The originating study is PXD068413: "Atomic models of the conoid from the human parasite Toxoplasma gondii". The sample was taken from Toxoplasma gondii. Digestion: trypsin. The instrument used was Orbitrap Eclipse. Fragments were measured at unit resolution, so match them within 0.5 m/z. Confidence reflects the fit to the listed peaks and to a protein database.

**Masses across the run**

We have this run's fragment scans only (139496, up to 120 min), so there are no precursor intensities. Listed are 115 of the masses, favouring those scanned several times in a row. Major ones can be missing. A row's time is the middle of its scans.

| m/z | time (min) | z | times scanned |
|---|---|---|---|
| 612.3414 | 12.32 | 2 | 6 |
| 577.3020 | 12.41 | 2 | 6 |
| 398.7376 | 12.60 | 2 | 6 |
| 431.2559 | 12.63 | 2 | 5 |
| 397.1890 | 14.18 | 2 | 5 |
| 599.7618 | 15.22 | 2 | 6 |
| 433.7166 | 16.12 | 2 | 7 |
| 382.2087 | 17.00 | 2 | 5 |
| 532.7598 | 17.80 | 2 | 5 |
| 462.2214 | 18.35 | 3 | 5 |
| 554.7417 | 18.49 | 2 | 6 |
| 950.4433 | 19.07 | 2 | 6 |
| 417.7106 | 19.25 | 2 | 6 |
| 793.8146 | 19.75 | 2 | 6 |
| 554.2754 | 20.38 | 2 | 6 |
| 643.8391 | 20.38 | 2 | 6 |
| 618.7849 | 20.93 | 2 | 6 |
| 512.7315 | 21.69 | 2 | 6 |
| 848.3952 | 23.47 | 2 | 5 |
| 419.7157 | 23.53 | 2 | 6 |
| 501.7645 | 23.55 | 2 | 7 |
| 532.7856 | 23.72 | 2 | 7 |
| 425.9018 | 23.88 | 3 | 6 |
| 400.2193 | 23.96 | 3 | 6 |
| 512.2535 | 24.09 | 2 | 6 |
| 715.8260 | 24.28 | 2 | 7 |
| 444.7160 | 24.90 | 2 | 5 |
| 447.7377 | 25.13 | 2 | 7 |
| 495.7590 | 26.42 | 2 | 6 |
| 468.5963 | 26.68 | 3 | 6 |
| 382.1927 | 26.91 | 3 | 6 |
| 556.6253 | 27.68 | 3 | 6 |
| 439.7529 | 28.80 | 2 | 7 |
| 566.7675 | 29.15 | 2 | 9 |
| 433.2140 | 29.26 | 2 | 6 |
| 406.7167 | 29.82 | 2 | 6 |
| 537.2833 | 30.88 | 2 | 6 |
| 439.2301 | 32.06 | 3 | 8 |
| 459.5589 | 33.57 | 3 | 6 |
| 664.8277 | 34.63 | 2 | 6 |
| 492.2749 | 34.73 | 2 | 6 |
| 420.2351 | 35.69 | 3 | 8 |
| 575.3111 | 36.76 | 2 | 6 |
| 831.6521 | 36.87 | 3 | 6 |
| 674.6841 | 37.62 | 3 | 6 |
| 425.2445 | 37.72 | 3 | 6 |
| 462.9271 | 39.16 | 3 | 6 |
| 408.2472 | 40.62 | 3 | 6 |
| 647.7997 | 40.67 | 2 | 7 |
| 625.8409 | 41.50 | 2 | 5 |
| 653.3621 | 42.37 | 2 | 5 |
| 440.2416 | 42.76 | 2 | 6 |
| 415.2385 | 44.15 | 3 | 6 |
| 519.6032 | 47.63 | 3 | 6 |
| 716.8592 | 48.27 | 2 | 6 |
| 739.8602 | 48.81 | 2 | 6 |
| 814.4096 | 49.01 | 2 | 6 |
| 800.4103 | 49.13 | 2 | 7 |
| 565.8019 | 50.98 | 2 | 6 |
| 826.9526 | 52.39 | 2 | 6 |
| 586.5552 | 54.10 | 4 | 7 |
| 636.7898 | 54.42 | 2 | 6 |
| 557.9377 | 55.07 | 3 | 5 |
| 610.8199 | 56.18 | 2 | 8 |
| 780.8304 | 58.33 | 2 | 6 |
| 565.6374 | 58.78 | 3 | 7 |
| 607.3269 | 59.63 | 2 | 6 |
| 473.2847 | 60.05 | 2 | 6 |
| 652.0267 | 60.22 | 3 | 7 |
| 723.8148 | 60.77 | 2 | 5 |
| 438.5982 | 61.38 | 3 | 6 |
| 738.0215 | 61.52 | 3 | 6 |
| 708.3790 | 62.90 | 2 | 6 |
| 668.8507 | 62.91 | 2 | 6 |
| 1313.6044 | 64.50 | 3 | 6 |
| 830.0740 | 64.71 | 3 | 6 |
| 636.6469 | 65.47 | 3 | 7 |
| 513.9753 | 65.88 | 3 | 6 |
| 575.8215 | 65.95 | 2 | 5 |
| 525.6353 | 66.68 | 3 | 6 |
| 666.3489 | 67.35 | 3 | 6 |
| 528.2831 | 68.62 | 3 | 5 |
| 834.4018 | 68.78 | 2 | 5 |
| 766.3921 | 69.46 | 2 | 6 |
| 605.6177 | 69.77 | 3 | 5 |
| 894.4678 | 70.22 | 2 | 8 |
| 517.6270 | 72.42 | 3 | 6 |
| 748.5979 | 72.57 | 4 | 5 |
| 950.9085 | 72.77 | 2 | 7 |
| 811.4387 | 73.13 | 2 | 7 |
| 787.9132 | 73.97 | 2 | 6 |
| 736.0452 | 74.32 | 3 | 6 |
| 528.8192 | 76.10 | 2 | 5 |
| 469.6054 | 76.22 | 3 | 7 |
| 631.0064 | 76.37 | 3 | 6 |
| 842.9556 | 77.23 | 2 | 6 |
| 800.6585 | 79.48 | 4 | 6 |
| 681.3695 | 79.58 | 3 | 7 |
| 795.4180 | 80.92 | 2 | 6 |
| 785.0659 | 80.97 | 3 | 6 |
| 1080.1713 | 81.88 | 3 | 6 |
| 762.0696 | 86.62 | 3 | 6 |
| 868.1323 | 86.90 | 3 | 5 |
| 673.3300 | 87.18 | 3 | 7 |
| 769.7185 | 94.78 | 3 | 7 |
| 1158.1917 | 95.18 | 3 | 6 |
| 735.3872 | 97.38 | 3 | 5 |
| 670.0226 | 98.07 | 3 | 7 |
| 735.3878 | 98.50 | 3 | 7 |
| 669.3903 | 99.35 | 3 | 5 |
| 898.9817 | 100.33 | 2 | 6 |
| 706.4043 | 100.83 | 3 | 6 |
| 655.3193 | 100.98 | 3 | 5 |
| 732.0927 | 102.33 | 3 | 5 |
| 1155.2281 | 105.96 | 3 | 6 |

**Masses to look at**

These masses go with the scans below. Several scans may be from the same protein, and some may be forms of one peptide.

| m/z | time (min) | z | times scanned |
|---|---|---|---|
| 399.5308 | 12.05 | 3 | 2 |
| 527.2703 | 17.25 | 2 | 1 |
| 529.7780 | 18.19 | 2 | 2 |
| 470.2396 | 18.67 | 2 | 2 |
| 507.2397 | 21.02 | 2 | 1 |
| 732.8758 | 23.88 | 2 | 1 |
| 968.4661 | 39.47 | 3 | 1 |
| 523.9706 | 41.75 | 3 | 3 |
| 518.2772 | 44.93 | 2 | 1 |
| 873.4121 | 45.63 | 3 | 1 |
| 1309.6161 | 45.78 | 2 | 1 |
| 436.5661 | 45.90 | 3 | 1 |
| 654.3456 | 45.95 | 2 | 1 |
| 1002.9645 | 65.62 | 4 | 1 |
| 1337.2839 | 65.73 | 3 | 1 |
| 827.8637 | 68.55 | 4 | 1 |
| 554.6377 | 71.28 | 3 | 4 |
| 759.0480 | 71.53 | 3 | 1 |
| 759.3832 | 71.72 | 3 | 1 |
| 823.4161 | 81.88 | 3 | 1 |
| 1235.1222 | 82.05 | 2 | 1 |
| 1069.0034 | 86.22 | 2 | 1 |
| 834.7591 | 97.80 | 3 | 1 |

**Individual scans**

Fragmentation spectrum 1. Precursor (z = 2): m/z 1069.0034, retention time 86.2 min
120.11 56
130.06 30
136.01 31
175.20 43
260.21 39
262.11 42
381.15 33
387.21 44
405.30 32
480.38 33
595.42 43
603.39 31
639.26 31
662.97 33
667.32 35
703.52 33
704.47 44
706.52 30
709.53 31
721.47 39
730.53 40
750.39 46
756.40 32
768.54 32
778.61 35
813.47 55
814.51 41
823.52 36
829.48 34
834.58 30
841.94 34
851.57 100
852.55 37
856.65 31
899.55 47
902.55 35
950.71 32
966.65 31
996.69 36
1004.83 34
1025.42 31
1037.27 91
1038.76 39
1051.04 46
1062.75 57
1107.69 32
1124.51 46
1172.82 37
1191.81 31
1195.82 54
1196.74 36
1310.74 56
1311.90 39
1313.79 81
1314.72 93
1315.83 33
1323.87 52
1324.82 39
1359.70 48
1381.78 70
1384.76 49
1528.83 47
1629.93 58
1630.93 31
Best candidate: GFGFVTFADASSVTSC(cam)VGAEK
How sure: almost certain, 99%
Peak annotations: 750.39 y7+; 851.57 y8+; 950.71 y9+; 1124.51 y11+; 1195.82 y12+; 1310.74 y13+; 1381.78 y14+; 1528.83 y15+; 1629.93 y16+; 262.11 b3+; 756.40 b7+; 120.11 imm(F); 852.55 y8+ isotope; 1196.74 y12+ isotope; 1311.90 y13+ isotope; 1630.93 y16+ isotope

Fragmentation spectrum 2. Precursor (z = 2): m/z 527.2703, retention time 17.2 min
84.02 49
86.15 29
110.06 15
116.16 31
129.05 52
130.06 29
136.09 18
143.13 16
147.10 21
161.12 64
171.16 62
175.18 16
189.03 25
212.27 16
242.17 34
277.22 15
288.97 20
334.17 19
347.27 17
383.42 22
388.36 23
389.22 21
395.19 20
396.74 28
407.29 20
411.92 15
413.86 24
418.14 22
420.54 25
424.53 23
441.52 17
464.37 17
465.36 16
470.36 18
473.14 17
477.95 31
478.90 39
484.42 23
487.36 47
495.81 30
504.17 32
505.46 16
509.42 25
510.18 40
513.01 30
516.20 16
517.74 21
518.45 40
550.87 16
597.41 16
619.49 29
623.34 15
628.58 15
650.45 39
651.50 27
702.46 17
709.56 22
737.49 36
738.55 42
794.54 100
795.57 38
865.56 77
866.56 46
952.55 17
Best candidate: TSAGSYVVNR
How sure: almost certain, 99%
Peak annotations: 175.18 y1+; 388.36 y3+; 487.36 y4+; 650.45 y5+; 737.49 y6+; 794.54 y7+; 865.56 y8+; 952.55 y9+; 189.03 b2+; 470.36 y4-NH3+; 171.16 b2-H2O+; 242.17 b3-H2O+; 161.12 a2+; 518.45 parent-H2O++; 136.09 imm(Y); 795.57 y7+ isotope; 866.56 y8+ isotope

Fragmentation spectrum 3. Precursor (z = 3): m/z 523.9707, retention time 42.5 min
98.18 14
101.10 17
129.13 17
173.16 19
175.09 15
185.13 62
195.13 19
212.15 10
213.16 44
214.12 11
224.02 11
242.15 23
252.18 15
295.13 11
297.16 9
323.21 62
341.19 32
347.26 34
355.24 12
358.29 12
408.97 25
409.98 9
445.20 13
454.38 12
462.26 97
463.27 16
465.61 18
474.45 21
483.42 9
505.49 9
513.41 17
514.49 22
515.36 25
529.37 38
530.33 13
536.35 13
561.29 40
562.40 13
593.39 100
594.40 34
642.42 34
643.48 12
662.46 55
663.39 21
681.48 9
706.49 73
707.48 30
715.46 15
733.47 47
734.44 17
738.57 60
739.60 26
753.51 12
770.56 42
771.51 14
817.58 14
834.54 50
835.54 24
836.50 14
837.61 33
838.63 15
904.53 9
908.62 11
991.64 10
Best candidate: unassigned

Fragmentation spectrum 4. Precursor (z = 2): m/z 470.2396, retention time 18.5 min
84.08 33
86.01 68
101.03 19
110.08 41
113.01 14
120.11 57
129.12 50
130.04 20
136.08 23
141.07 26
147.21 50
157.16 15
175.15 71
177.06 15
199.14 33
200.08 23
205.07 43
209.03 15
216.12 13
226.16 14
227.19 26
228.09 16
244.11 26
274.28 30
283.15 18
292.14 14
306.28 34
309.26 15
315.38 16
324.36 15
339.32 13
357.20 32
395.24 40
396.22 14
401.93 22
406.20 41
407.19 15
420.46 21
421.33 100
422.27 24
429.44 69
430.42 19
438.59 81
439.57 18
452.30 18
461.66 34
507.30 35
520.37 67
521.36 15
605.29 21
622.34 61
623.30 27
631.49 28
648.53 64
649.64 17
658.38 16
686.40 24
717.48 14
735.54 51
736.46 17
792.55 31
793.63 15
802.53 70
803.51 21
Best candidate: M(ox)GSQVFVR
How sure: almost certain, 99%
Peak annotations: 175.15 y1+; 274.28 y2+; 421.33 y3+; 520.37 y4+; 648.53 y5+; 735.54 y6+; 792.55 y7+; 205.07 b2+; 292.14 b3+; 157.16 y1-H2O+; 717.48 y6-H2O+; 177.06 a2+; 461.66 parent-H2O++; 422.27 y3+ isotope; 521.36 y4+ isotope; 649.64 y5+ isotope; 736.46 y6+ isotope; 793.63 y7+ isotope

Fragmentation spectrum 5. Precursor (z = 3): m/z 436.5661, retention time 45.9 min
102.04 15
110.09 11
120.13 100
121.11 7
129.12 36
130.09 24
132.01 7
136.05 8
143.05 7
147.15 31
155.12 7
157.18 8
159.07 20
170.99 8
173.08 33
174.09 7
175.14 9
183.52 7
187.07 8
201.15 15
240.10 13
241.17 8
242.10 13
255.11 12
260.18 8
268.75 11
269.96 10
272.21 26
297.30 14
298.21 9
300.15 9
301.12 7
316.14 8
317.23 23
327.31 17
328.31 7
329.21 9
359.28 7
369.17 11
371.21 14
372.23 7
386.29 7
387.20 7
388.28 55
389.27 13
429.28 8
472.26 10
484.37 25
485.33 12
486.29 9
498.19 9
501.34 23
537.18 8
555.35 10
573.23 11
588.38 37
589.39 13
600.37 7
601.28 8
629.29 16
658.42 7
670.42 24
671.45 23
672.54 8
Best candidate: EKEEGFSLAGLK
How sure: highly likely, 95%
Peak annotations: 147.15 y1+; 260.18 y2+; 317.23 y3+; 159.07 y3++; 388.28 y4+; 501.34 y5+; 588.38 y6+; 387.20 b3+; 573.23 b5+; 129.12 y1-H2O+; 371.21 y4-NH3+; 240.10 b2-H2O+; 369.17 b3-H2O+; 498.19 b4-H2O+; 102.04 a1+; 120.13 imm(F); 389.27 y4+ isotope; 589.39 y6+ isotope

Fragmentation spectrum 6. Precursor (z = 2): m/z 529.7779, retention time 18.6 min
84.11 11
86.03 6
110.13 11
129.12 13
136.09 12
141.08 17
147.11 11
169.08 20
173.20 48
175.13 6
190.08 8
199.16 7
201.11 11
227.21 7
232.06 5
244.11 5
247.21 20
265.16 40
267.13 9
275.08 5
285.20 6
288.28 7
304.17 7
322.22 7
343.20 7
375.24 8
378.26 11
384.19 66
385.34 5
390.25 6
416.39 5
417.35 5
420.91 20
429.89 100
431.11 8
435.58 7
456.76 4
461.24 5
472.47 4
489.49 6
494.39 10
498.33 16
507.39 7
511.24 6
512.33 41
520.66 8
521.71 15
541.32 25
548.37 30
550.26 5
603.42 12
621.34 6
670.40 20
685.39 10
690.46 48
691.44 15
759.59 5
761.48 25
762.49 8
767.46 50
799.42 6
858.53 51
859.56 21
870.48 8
Best candidate: TVPASGEELR
How sure: almost certain, 99%
Peak annotations: 175.13 y1+; 288.28 y2+; 417.35 y3+; 603.42 y5+; 690.46 y6+; 761.48 y7+; 858.53 y8+; 429.89 y8++; 201.11 b2+; 420.91 y8-H2O++; 173.20 a2+; 520.66 parent-H2O++; 86.03 imm(L/I); 691.44 y6+ isotope; 762.49 y7+ isotope; 859.56 y8+ isotope

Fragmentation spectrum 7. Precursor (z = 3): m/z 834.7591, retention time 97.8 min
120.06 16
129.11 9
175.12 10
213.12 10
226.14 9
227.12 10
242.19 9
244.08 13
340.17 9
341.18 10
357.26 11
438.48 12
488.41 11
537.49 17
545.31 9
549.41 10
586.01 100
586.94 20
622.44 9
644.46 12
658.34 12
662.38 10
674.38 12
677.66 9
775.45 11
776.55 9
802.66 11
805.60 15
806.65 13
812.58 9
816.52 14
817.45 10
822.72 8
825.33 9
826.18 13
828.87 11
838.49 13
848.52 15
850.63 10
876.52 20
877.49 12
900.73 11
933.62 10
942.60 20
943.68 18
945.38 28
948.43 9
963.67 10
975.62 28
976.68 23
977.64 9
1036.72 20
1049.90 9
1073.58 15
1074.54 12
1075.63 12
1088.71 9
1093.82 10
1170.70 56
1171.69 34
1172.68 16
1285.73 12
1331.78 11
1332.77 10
Best candidate: AETKDLFAVLQDPPQWLTDGEK via the M+1 peak
How sure: almost certain, 99%
Peak annotations: 549.41 y5+; 662.38 y6+; 848.52 y7+; 1073.58 y9+; 537.49 y9++; 1170.70 y10+; 586.01 y10++; 1285.73 y11+; 1036.72 y18++; 545.31 b5+; 658.34 b6+; 805.60 b7+; 876.52 b8+; 975.62 b9+; 488.41 b9++; 1088.71 b10+; 1331.78 b12+; 644.46 y6-H2O+; 120.06 imm(F); 877.49 b8+ isotope; 1074.54 y9+ isotope; 1171.69 y10+ isotope; 1332.77 b12+ isotope

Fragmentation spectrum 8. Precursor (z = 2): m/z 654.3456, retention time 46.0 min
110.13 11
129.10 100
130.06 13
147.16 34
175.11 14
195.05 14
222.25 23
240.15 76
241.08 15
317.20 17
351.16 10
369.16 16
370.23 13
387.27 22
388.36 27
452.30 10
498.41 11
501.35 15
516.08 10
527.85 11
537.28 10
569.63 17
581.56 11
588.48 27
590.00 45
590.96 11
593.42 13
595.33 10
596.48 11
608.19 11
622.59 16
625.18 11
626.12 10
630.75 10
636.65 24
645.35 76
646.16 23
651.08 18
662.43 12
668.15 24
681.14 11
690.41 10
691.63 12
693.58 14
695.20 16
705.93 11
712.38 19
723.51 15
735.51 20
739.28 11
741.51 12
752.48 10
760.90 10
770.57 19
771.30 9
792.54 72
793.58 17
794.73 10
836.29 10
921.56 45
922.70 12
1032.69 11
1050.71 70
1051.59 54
Same neutral mass as scan 5, in a different charge state and at about the same time. The peaks in common include that scan's b3+, y1+, y3+, y4+, y5+ and y6+.
Best candidate: EKEEGFSLAGLK
How sure: almost certain, 99%
Peak annotations: 147.16 y1+; 317.20 y3+; 388.36 y4+; 501.35 y5+; 588.48 y6+; 735.51 y7+; 792.54 y8+; 921.56 y9+; 1050.71 y10+; 590.00 y11++; 387.27 b3+; 129.10 y1-H2O+; 240.15 b2-H2O+; 369.16 b3-H2O+; 645.35 parent-H2O++; 793.58 y8+ isotope; 922.70 y9+ isotope; 1051.59 y10+ isotope

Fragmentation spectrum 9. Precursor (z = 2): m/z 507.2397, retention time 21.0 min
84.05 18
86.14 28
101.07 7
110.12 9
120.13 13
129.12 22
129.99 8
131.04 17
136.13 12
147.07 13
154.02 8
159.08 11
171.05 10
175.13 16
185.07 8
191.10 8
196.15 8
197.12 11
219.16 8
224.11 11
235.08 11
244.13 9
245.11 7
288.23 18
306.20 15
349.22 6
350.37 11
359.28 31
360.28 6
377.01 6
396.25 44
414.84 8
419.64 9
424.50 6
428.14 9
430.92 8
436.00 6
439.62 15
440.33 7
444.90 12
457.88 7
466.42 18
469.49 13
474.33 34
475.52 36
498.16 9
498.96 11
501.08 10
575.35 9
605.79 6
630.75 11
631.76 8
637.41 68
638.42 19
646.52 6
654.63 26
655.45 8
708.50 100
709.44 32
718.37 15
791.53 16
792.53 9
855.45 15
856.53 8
Best candidate: ASM(ox)AYDALR
How sure: almost certain, 99%
Peak annotations: 175.13 y1+; 288.23 y2+; 359.28 y3+; 474.33 y4+; 637.41 y5+; 708.50 y6+; 855.45 y7+; 159.08 b2+; 306.20 b3+; 131.04 a2+; 349.22 a4+; 498.16 parent-H2O++; 86.14 imm(L/I); 136.13 imm(Y); 360.28 y3+ isotope; 638.42 y5+ isotope; 709.44 y6+ isotope; 856.53 y7+ isotope

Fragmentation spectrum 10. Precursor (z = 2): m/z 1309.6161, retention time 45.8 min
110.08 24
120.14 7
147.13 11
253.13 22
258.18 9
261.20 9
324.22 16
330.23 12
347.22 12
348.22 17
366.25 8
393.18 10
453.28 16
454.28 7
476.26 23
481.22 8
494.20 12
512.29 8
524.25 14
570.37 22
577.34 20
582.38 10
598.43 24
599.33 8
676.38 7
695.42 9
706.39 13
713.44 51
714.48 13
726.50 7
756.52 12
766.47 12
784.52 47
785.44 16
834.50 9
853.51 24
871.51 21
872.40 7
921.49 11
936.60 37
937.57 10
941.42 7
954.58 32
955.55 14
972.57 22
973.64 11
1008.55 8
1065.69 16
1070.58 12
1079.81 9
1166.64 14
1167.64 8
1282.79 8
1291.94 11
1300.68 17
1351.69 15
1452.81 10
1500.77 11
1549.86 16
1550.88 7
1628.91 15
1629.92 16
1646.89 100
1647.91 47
Best candidate: FLSLHDASTPPTGQTGSSQETEAEK
How sure: almost certain, 99%
Peak annotations: 147.13 y1+; 347.22 y3+; 476.26 y4+; 577.34 y5+; 706.39 y6+; 834.50 y7+; 921.49 y8+; 1008.55 y9+; 1065.69 y10+; 1351.69 y13+; 676.38 y13++; 1549.86 y15+; 1646.89 y16+; 1079.81 y21++; 261.20 b2+; 348.22 b3+; 598.43 b5+; 713.44 b6+; 784.52 b7+; 871.51 b8+; 972.57 b9+; 258.18 y2-H2O+; 1628.91 y16-H2O+; 1070.58 y21-H2O++; 695.42 b6-H2O+; 766.47 b7-H2O+; 853.51 b8-H2O+; 954.58 b9-H2O+; 570.37 a5+; 756.52 a7+; 330.23 b3-H2O+ or y3-NH3+; 1166.64 y11+ or b11+; 1452.81 b14+ or y14+; 1300.68 parent-H2O++; 110.08 imm(H); 599.33 b5+ isotope; 714.48 b6+ isotope; 785.44 b7+ isotope; 872.40 b8+ isotope; 955.55 b9-H2O+ isotope; 973.64 b9+ isotope; 1550.88 y15+ isotope; 1647.91 y16+ isotope

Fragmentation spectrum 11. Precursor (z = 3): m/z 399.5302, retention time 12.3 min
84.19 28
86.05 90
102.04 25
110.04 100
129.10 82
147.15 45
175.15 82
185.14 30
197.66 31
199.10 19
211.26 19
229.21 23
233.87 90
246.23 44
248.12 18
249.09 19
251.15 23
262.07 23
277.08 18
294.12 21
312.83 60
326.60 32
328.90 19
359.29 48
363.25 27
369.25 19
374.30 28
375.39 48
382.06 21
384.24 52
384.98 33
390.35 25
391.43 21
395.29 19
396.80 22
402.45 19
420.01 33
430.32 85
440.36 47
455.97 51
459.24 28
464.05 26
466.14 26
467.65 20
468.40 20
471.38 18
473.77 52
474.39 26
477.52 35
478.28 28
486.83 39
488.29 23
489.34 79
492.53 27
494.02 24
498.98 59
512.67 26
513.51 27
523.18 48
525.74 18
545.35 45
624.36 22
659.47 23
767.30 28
Best candidate: HRGDGEDALAR
How sure: almost certain, 99%
Peak annotations: 175.15 y1+; 246.23 y2+; 359.29 y3+; 430.32 y4+; 545.35 y5+; 294.12 b2+; 233.87 b4++; 523.18 b5+; 262.07 b5++; 326.60 b6++; 767.30 b7+; 384.24 b7++; 420.01 b8++; 229.21 y2-NH3+; 86.05 imm(L/I); 110.04 imm(H)

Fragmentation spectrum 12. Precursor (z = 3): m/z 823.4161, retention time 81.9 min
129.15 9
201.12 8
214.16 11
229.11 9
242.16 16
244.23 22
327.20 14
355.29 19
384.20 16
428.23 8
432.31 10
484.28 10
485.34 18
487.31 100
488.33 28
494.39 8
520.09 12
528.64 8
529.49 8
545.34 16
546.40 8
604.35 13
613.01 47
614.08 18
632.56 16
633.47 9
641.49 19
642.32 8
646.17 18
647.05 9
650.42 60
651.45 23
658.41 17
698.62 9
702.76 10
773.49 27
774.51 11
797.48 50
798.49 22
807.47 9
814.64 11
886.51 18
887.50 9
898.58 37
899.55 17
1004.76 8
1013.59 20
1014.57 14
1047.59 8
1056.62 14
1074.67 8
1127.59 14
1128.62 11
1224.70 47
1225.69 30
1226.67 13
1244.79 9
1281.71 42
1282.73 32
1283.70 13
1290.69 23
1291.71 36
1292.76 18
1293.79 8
Best candidate: TSKDIIDLTSLGPNDTFYPASGR
How sure: almost certain, 99%
Peak annotations: 487.31 y5+; 244.23 y5++; 650.42 y6+; 797.48 y7+; 898.58 y8+; 1013.59 y9+; 1127.59 y10+; 1224.70 y11+; 613.01 y11++; 1281.71 y12+; 432.31 b4+; 545.34 b5+; 658.41 b6+; 773.49 b7+; 886.51 b8+; 494.39 b9++; 1074.67 b10+; 1244.79 b12+; 214.16 y2-H2O+; 1056.62 b10-H2O+; 641.49 y12++ or b6-NH3+; 488.33 y5+ isotope; 651.45 y6+ isotope; 774.51 b7+ isotope; 798.49 y7+ isotope; 887.50 b8+ isotope; 899.55 y8+ isotope; 1014.57 y9+ isotope; 1128.62 y10+ isotope; 1225.69 y11+ isotope; 1282.73 y12+ isotope

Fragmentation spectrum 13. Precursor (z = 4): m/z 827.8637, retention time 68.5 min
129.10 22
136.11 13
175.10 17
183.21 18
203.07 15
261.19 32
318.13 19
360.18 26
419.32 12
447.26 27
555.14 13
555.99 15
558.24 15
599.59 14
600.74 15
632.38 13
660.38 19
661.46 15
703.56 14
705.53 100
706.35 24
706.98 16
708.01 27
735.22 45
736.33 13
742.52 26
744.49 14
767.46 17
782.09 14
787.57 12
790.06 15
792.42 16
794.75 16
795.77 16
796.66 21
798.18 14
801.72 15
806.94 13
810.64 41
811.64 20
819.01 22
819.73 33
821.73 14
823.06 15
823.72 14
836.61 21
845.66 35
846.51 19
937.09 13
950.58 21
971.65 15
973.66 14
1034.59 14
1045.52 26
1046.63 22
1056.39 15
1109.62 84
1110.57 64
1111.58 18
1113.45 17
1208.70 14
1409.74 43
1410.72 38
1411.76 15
Best candidate: SDDEETDEKHLDFQPLPDYC(cam)DVHQFTK
How sure: highly likely, 90%
Peak annotations: 660.38 y5+; 1034.59 y8+; 599.59 y9++; 1409.74 y11+; 705.53 y11++; 810.64 y13++; 203.07 b2+; 318.13 b3+; 447.26 b4+; 792.42 b7+; 708.01 b12++; 845.66 b14++; 950.58 b16++; 1056.39 b18++; 129.10 y1-H2O+; 742.52 y6-NH3+; 836.61 b14-H2O++; 175.10 a2+; 823.72 parent-H2O++++; 136.11 imm(Y); 1410.72 y11+ isotope

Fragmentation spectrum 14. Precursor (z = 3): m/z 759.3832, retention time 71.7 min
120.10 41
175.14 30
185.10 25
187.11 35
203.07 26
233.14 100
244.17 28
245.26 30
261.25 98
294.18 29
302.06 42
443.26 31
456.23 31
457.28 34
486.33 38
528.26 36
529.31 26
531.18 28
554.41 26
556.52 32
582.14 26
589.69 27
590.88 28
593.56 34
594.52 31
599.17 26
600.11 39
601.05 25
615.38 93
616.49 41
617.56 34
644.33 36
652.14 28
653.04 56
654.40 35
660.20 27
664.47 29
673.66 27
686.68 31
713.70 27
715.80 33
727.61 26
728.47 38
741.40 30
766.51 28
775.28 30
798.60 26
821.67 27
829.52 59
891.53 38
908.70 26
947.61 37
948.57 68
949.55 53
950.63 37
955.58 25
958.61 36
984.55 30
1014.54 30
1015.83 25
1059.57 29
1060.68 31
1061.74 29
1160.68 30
Best candidate: IFVGNLNQQTTTETLSAYM(ox)K via the M+1 peak
How sure: almost certain, 99%
Peak annotations: 294.18 y2+; 457.28 y3+; 528.26 y4+; 615.38 y5+; 728.47 y6+; 829.52 y7+; 1059.57 y9+; 1160.68 y10+; 261.25 b2+; 644.33 b6+; 1014.54 b9+; 600.11 b11-H2O++; 958.61 y8+ or y17++; 120.10 imm(F); 616.49 y5+ isotope

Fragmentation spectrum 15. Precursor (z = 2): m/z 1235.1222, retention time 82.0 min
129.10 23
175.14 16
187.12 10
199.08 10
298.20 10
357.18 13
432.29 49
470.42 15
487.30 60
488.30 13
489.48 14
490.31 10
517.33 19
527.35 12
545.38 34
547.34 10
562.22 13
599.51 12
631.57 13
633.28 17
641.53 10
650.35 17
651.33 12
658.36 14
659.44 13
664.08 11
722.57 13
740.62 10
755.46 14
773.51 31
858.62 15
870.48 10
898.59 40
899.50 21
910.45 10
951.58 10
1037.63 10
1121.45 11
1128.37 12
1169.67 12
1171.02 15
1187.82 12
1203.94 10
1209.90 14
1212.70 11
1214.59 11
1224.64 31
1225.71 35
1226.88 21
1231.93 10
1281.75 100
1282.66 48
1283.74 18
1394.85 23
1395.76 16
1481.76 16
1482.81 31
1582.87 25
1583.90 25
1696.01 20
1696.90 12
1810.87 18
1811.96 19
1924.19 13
Best candidate: TSKDIIDLTSLGPNDTFYPASGR via the M+1 peak
How sure: almost certain, 99%
Peak annotations: 175.14 y1+; 487.30 y5+; 650.35 y6+; 898.59 y8+; 1224.64 y11+; 1281.75 y12+; 1394.85 y13+; 1481.76 y14+; 1582.87 y15+; 1696.01 y16+; 1810.87 y17+; 1924.19 y18+; 432.29 b4+; 545.38 b5+; 658.36 b6+; 773.51 b7+; 1187.82 b11+; 470.42 y5-NH3+; 633.28 y6-NH3+; 527.35 b5-H2O+; 755.46 b7-H2O+; 1169.67 b11-H2O+; 517.33 a5+; 858.62 a8+; 641.53 b6-NH3+ or y12++; 1225.71 parent-H2O++; 488.30 y5+ isotope; 899.50 y8+ isotope; 1282.66 y12+ isotope; 1395.76 y13+ isotope; 1583.90 y15+ isotope; 1696.90 y16+ isotope; 1811.96 y17+ isotope

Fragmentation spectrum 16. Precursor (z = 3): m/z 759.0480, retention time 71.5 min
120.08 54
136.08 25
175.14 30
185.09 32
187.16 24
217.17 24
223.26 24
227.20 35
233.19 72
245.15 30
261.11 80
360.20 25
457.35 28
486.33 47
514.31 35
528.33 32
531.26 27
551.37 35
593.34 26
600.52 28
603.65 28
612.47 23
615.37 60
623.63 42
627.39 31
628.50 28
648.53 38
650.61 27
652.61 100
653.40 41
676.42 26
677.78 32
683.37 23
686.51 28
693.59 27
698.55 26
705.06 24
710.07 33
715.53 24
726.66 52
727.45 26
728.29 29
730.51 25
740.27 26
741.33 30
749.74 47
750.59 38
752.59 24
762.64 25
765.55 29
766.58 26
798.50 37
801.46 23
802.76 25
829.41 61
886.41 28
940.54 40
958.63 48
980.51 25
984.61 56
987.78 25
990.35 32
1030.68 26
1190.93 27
Best candidate: IFVGNLNQQTTTETLSAYM(ox)K
How sure: almost certain, 99%
Peak annotations: 457.35 y3+; 528.33 y4+; 615.37 y5+; 728.29 y6+; 829.41 y7+; 261.11 b2+; 360.20 b3+; 531.26 b5+; 886.41 b8+; 686.51 y12-H2O++; 650.61 b12-H2O++; 765.55 b14-H2O++; 233.19 a2+; 730.51 a7+; 958.63 y8+ or y17++; 120.08 imm(F); 136.08 imm(Y)

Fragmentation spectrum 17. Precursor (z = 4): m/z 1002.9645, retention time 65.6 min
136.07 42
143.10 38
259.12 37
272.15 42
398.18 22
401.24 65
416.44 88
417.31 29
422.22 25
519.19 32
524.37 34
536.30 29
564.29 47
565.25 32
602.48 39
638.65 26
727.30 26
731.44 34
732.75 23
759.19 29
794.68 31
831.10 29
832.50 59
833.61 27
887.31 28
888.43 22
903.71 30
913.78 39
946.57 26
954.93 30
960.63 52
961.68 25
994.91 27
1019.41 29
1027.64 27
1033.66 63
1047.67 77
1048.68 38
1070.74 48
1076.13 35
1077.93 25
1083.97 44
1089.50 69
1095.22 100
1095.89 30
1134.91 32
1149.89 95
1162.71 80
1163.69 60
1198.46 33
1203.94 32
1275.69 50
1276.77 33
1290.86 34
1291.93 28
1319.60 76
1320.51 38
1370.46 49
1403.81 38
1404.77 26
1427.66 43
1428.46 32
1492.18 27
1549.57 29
Best candidate: AAEEYYGQDEDTGGQQTEQHLAALQLDSGATEADIRK
How sure: almost certain, 99%
Peak annotations: 416.44 y3+; 602.48 y5+; 731.44 y6+; 832.50 y7+; 903.71 y8+; 960.63 y9+; 1047.67 y10+; 524.37 y10++; 1162.71 y11+; 1275.69 y12+; 638.65 y12++; 1403.81 y13+; 759.19 y14++; 794.68 y15++; 954.93 y18++; 1019.41 y19++; 1083.97 y20++; 1198.46 y22++; 1290.86 y24++; 1319.60 y25++; 913.78 y26+++; 1427.66 y27++; 1492.18 y28++; 994.91 y28+++; 1549.57 y29++; 1076.13 y30+++; 1095.22 y31+++; 1203.94 y33+++; 143.10 b2+; 272.15 b3+; 401.24 b4+; 564.29 b5+; 727.30 b6+; 536.30 a5+; 136.07 imm(Y); 417.31 y3+ isotope; 833.61 y7+ isotope; 961.68 y9+ isotope; 1048.68 y10+ isotope; 1163.69 y11+ isotope; 1276.77 y12+ isotope; 1404.77 y13+ isotope

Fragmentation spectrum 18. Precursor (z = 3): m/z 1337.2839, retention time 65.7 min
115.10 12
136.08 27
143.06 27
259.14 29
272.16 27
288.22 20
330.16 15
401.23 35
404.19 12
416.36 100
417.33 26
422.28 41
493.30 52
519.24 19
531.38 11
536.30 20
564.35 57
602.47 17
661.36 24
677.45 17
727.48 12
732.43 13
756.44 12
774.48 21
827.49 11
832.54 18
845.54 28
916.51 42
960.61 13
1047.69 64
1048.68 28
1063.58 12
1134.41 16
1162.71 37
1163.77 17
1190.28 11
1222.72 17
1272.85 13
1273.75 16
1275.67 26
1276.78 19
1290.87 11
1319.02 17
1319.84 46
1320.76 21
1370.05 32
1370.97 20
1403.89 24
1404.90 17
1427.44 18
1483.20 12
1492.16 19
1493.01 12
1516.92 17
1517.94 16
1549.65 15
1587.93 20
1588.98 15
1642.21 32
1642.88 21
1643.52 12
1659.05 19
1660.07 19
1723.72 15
Best candidate: AAEEYYGQDEDTGGQQTEQHLAALQLDSGATEADIRK via the M+1 peak
How sure: about even, 40%
Could also be: AAEEYYGQDEDTGGQQTEQ(deam)HLAALQLDSGATEADIRK (less likely, 15%); AAEEYYGQDEDTGGQQ(deam)TEQHLAALQLDSGATEADIRK (less likely, 15%); AAEEYYGQDEDTGGQQTEQHLAALQ(deam)LDSGATEADIRK (less likely, 10%)
Peak annotations (best match): 416.36 y3+; 531.38 y4+; 602.47 y5+; 832.54 y7+; 960.61 y9+; 1047.69 y10+; 1162.71 y11+; 1275.67 y12+; 1403.89 y13+; 1516.92 y14+; 1587.93 y15+; 1659.05 y16+; 1134.41 y21++; 1290.87 y24++; 1319.02 y25++; 1370.05 y26++; 1427.44 y27++; 1492.16 y28++; 1549.65 y29++; 1642.21 y31++; 1723.72 y32++; 143.06 b2+; 272.16 b3+; 401.23 b4+; 564.35 b5+; 727.48 b6+; 115.10 a2+; 536.30 a5+; 756.44 a7+ or y21+++; 136.08 imm(Y); 417.33 y3+ isotope; 1048.68 y10+ isotope; 1163.77 y11+ isotope; 1276.78 y12+ isotope; 1404.90 y13+ isotope; 1517.94 y14+ isotope; 1588.98 y15+ isotope; 1660.07 y16+ isotope

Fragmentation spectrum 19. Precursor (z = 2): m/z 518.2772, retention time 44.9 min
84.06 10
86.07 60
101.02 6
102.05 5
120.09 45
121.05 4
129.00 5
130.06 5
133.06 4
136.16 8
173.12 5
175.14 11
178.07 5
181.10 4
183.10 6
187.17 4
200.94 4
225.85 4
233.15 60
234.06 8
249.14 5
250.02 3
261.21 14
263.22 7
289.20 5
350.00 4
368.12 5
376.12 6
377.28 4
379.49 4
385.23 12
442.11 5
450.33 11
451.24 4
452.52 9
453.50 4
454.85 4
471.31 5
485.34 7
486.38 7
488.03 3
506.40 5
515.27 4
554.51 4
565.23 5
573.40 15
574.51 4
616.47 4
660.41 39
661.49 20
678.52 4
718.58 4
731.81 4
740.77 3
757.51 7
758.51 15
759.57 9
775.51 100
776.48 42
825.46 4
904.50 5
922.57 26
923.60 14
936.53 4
Best candidate: LFDSSTPLR
How sure: almost certain, 99%
Peak annotations: 175.14 y1+; 385.23 y3+; 486.38 y4+; 573.40 y5+; 660.41 y6+; 775.51 y7+; 922.57 y8+; 261.21 b2+; 757.51 y7-H2O+; 758.51 y7-NH3+; 904.50 y8-H2O+; 233.15 a2+; 120.09 imm(F); 574.51 y5+ isotope; 661.49 y6+ isotope; 759.57 y7-NH3+ isotope; 776.48 y7+ isotope; 923.60 y8+ isotope

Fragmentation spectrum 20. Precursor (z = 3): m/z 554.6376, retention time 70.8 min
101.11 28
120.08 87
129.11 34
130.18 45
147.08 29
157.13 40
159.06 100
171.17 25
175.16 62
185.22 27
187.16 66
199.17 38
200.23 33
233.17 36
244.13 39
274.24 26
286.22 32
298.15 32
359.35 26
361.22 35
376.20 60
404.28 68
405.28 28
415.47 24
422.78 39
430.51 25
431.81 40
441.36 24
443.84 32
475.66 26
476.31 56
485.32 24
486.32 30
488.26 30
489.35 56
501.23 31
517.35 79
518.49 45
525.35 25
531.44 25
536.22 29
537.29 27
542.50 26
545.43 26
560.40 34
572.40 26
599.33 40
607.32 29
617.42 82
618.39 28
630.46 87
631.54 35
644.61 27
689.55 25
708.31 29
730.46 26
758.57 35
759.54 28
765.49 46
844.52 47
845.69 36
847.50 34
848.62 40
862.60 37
Best candidate: unidentified

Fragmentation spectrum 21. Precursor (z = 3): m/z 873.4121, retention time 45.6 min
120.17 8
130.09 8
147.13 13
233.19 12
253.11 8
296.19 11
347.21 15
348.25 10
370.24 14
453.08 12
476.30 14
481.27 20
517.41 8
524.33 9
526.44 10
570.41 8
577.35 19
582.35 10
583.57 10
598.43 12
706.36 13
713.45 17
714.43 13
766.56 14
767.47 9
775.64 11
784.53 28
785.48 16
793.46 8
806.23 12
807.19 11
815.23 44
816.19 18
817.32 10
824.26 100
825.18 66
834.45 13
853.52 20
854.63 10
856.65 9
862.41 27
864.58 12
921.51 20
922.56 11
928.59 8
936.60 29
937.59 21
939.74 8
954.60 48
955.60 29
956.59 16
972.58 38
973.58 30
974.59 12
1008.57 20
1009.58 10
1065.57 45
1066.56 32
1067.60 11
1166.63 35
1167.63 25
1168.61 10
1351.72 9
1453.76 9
Same neutral mass as scan 10, in a different charge state and at about the same time. Shared peaks include that scan's y4+, y5+, y6+, y7+, y8+, y9+, y10+ and y13+.
Best candidate: FLSLHDASTPPTGQTGSSQETEAEK
How sure: almost certain, 99%
Peak annotations: 147.13 y1+; 347.21 y3+; 476.30 y4+; 577.35 y5+; 706.36 y6+; 834.45 y7+; 921.51 y8+; 1008.57 y9+; 1065.57 y10+; 1351.72 y13+; 775.64 y15++; 824.26 y16++; 598.43 b5+; 713.45 b6+; 784.53 b7+; 972.58 b9+; 806.23 b16++; 130.09 y1-NH3+; 853.52 b8-H2O+; 954.60 b9-H2O+; 233.19 a2+; 570.41 a5+; 766.56 y15-H2O++ or b7-H2O+; 1166.63 y11+ or b11+; 120.17 imm(F); 785.48 b7+ isotope; 854.63 b8-H2O+ isotope; 922.56 y8+ isotope; 955.60 b9-H2O+ isotope; 973.58 b9+ isotope; 1009.58 y9+ isotope; 1066.56 y10+ isotope

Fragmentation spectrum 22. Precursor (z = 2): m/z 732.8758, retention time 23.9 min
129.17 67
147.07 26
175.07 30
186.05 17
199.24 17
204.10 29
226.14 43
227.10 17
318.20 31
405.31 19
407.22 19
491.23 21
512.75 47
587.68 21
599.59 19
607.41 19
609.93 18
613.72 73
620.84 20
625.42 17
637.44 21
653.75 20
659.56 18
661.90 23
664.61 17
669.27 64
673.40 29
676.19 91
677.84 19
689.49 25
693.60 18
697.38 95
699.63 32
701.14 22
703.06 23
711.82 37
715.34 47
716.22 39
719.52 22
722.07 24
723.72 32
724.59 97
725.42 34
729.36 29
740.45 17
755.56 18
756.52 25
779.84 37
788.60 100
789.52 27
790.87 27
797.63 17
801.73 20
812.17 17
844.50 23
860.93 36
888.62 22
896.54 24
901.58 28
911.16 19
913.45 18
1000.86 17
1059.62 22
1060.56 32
Best candidate: SYRPGDVITASNGK
How sure: almost certain, 99%
Peak annotations: 147.07 y1+; 204.10 y2+; 318.20 y3+; 405.31 y4+; 689.49 y13++; 407.22 b3+; 676.19 b6+; 888.62 b8+; 1060.56 b10+; 129.17 y1-H2O+; 186.05 y2-H2O+; 673.40 y7-NH3+; 723.72 parent-H2O++

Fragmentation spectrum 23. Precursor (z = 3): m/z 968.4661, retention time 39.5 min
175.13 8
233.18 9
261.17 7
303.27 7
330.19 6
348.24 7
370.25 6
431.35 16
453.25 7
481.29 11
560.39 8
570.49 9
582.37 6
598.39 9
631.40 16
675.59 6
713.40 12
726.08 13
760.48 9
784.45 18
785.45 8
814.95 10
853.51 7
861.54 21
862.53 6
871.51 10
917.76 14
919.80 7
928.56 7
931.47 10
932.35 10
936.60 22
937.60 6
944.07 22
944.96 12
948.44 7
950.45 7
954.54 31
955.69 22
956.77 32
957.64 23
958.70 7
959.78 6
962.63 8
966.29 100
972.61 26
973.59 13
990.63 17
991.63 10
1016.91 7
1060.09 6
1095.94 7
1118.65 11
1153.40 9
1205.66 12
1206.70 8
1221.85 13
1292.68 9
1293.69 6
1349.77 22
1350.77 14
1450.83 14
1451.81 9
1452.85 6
Best candidate: FLSLHDASTPPTGQTGSSQETEAEKQR via the M+1 peak
How sure: highly likely, 95%
Peak annotations: 175.13 y1+; 303.27 y2+; 431.35 y3+; 560.39 y4+; 631.40 y5+; 760.48 y6+; 861.54 y7+; 990.63 y8+; 1118.65 y9+; 1205.66 y10+; 1292.68 y11+; 1349.77 y12+; 675.59 y12++; 1450.83 y13+; 726.08 y13++; 917.76 y17++; 966.29 y18++; 1016.91 y19++; 1060.09 y20++; 1095.94 y21++; 1153.40 y22++; 1221.85 y23++; 814.95 y23+++; 261.17 b2+; 348.24 b3+; 598.39 b5+; 713.40 b6+; 784.45 b7+; 871.51 b8+; 972.61 b9+; 1452.85 b14+; 956.77 b19++; 330.19 b3-H2O+; 853.51 b8-H2O+; 954.54 b9-H2O+; 233.18 a2+; 785.45 b7+ isotope; 862.53 y7+ isotope; 955.69 b9-H2O+ isotope; 991.63 y8+ isotope; 1206.70 y10+ isotope; 1293.69 y11+ isotope; 1350.77 y12+ isotope; 1451.81 y13+ isotope

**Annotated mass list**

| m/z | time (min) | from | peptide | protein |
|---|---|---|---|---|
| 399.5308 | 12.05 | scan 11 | HRGDGEDALAR | DnaJ domain-containing protein (A0A125YZM0) |
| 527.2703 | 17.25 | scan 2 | TSAGSYVVNR | proteasome endopeptidase complex (S8GEM6) |
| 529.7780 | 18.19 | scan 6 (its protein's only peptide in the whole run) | TVPASGEELR | Transmembrane protein 14C (A0A125YYC5) (rests on one peptide) |
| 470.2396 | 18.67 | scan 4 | M(ox)GSQVFVR | LAP |
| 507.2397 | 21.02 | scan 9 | ASM(ox)AYDALR | DnaJ domain-containing protein (A0A125YZM0) |
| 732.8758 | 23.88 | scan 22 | SYRPGDVITASNGK | LAP |
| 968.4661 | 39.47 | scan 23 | FLSLHDASTPPTGQTGSSQETEAEKQR via the M+1 peak | DnaJ domain-containing protein (A0A125YZM0) |
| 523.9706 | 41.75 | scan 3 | not assigned | - |
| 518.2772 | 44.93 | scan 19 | LFDSSTPLR | DnaJ domain-containing protein (A0A125YZM0) |
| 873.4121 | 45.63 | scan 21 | FLSLHDASTPPTGQTGSSQETEAEK | DnaJ domain-containing protein (A0A125YZM0) |
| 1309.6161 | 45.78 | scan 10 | FLSLHDASTPPTGQTGSSQETEAEK | DnaJ domain-containing protein (A0A125YZM0) |
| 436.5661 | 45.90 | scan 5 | EKEEGFSLAGLK | DnaJ domain-containing protein (A0A125YZM0) |
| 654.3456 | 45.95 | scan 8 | EKEEGFSLAGLK | DnaJ domain-containing protein (A0A125YZM0) |
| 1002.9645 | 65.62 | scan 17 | AAEEYYGQDEDTGGQQTEQHLAALQLDSGATEADIRK | DnaJ domain-containing protein (A0A125YZM0) |
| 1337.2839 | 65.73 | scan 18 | AAEEYYGQDEDTGGQQTEQHLAALQLDSGATEADIRK via the M+1 peak (uncertain) | DnaJ domain-containing protein (A0A125YZM0) |
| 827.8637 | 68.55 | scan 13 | SDDEETDEKHLDFQPLPDYC(cam)DVHQFTK | DnaJ domain-containing protein (A0A125YZM0) |
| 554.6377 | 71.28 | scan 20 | not assigned | - |
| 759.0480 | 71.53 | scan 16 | IFVGNLNQQTTTETLSAYM(ox)K | RNA recognition motif-containing protein (S8EV21) |
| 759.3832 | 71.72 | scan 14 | IFVGNLNQQTTTETLSAYM(ox)K via the M+1 peak | RNA recognition motif-containing protein (S8EV21) |
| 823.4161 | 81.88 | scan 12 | TSKDIIDLTSLGPNDTFYPASGR | DnaJ domain-containing protein (A0A125YZM0) |
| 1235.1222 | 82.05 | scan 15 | TSKDIIDLTSLGPNDTFYPASGR via the M+1 peak | DnaJ domain-containing protein (A0A125YZM0) |
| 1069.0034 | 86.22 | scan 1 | GFGFVTFADASSVTSC(cam)VGAEK | RNA recognition motif-containing protein (S8EV21) |
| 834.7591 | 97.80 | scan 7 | AETKDLFAVLQDPPQWLTDGEK via the M+1 peak | DnaJ domain-containing protein (A0A125YZM0) |

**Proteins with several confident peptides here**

- Scans 1, 14 and 16: 2 peptides of RNA recognition motif-containing protein (TGME49_310050, S8EV21). These scans cover residues 97-116 and 137-157 of its 458 residues.
- Scans 4 and 22: 2 peptides of Leucyl aminopeptidase LAP (LAP, S8GHV2). These scans cover residues 320-327 and 608-621 of its 781 residues.
- Scans 5, 7, 8, 9, 10, 11, 12, 13, 15, 17, 18, 19, 21 and 23: 10 peptides of DnaJ domain-containing protein (TGME49_232050, A0A125YZM0). These scans cover residues 91-99, 138-149, 152-160, 184-220, 273-306, 474-495, 721-747 and 766-792 of its 869 residues.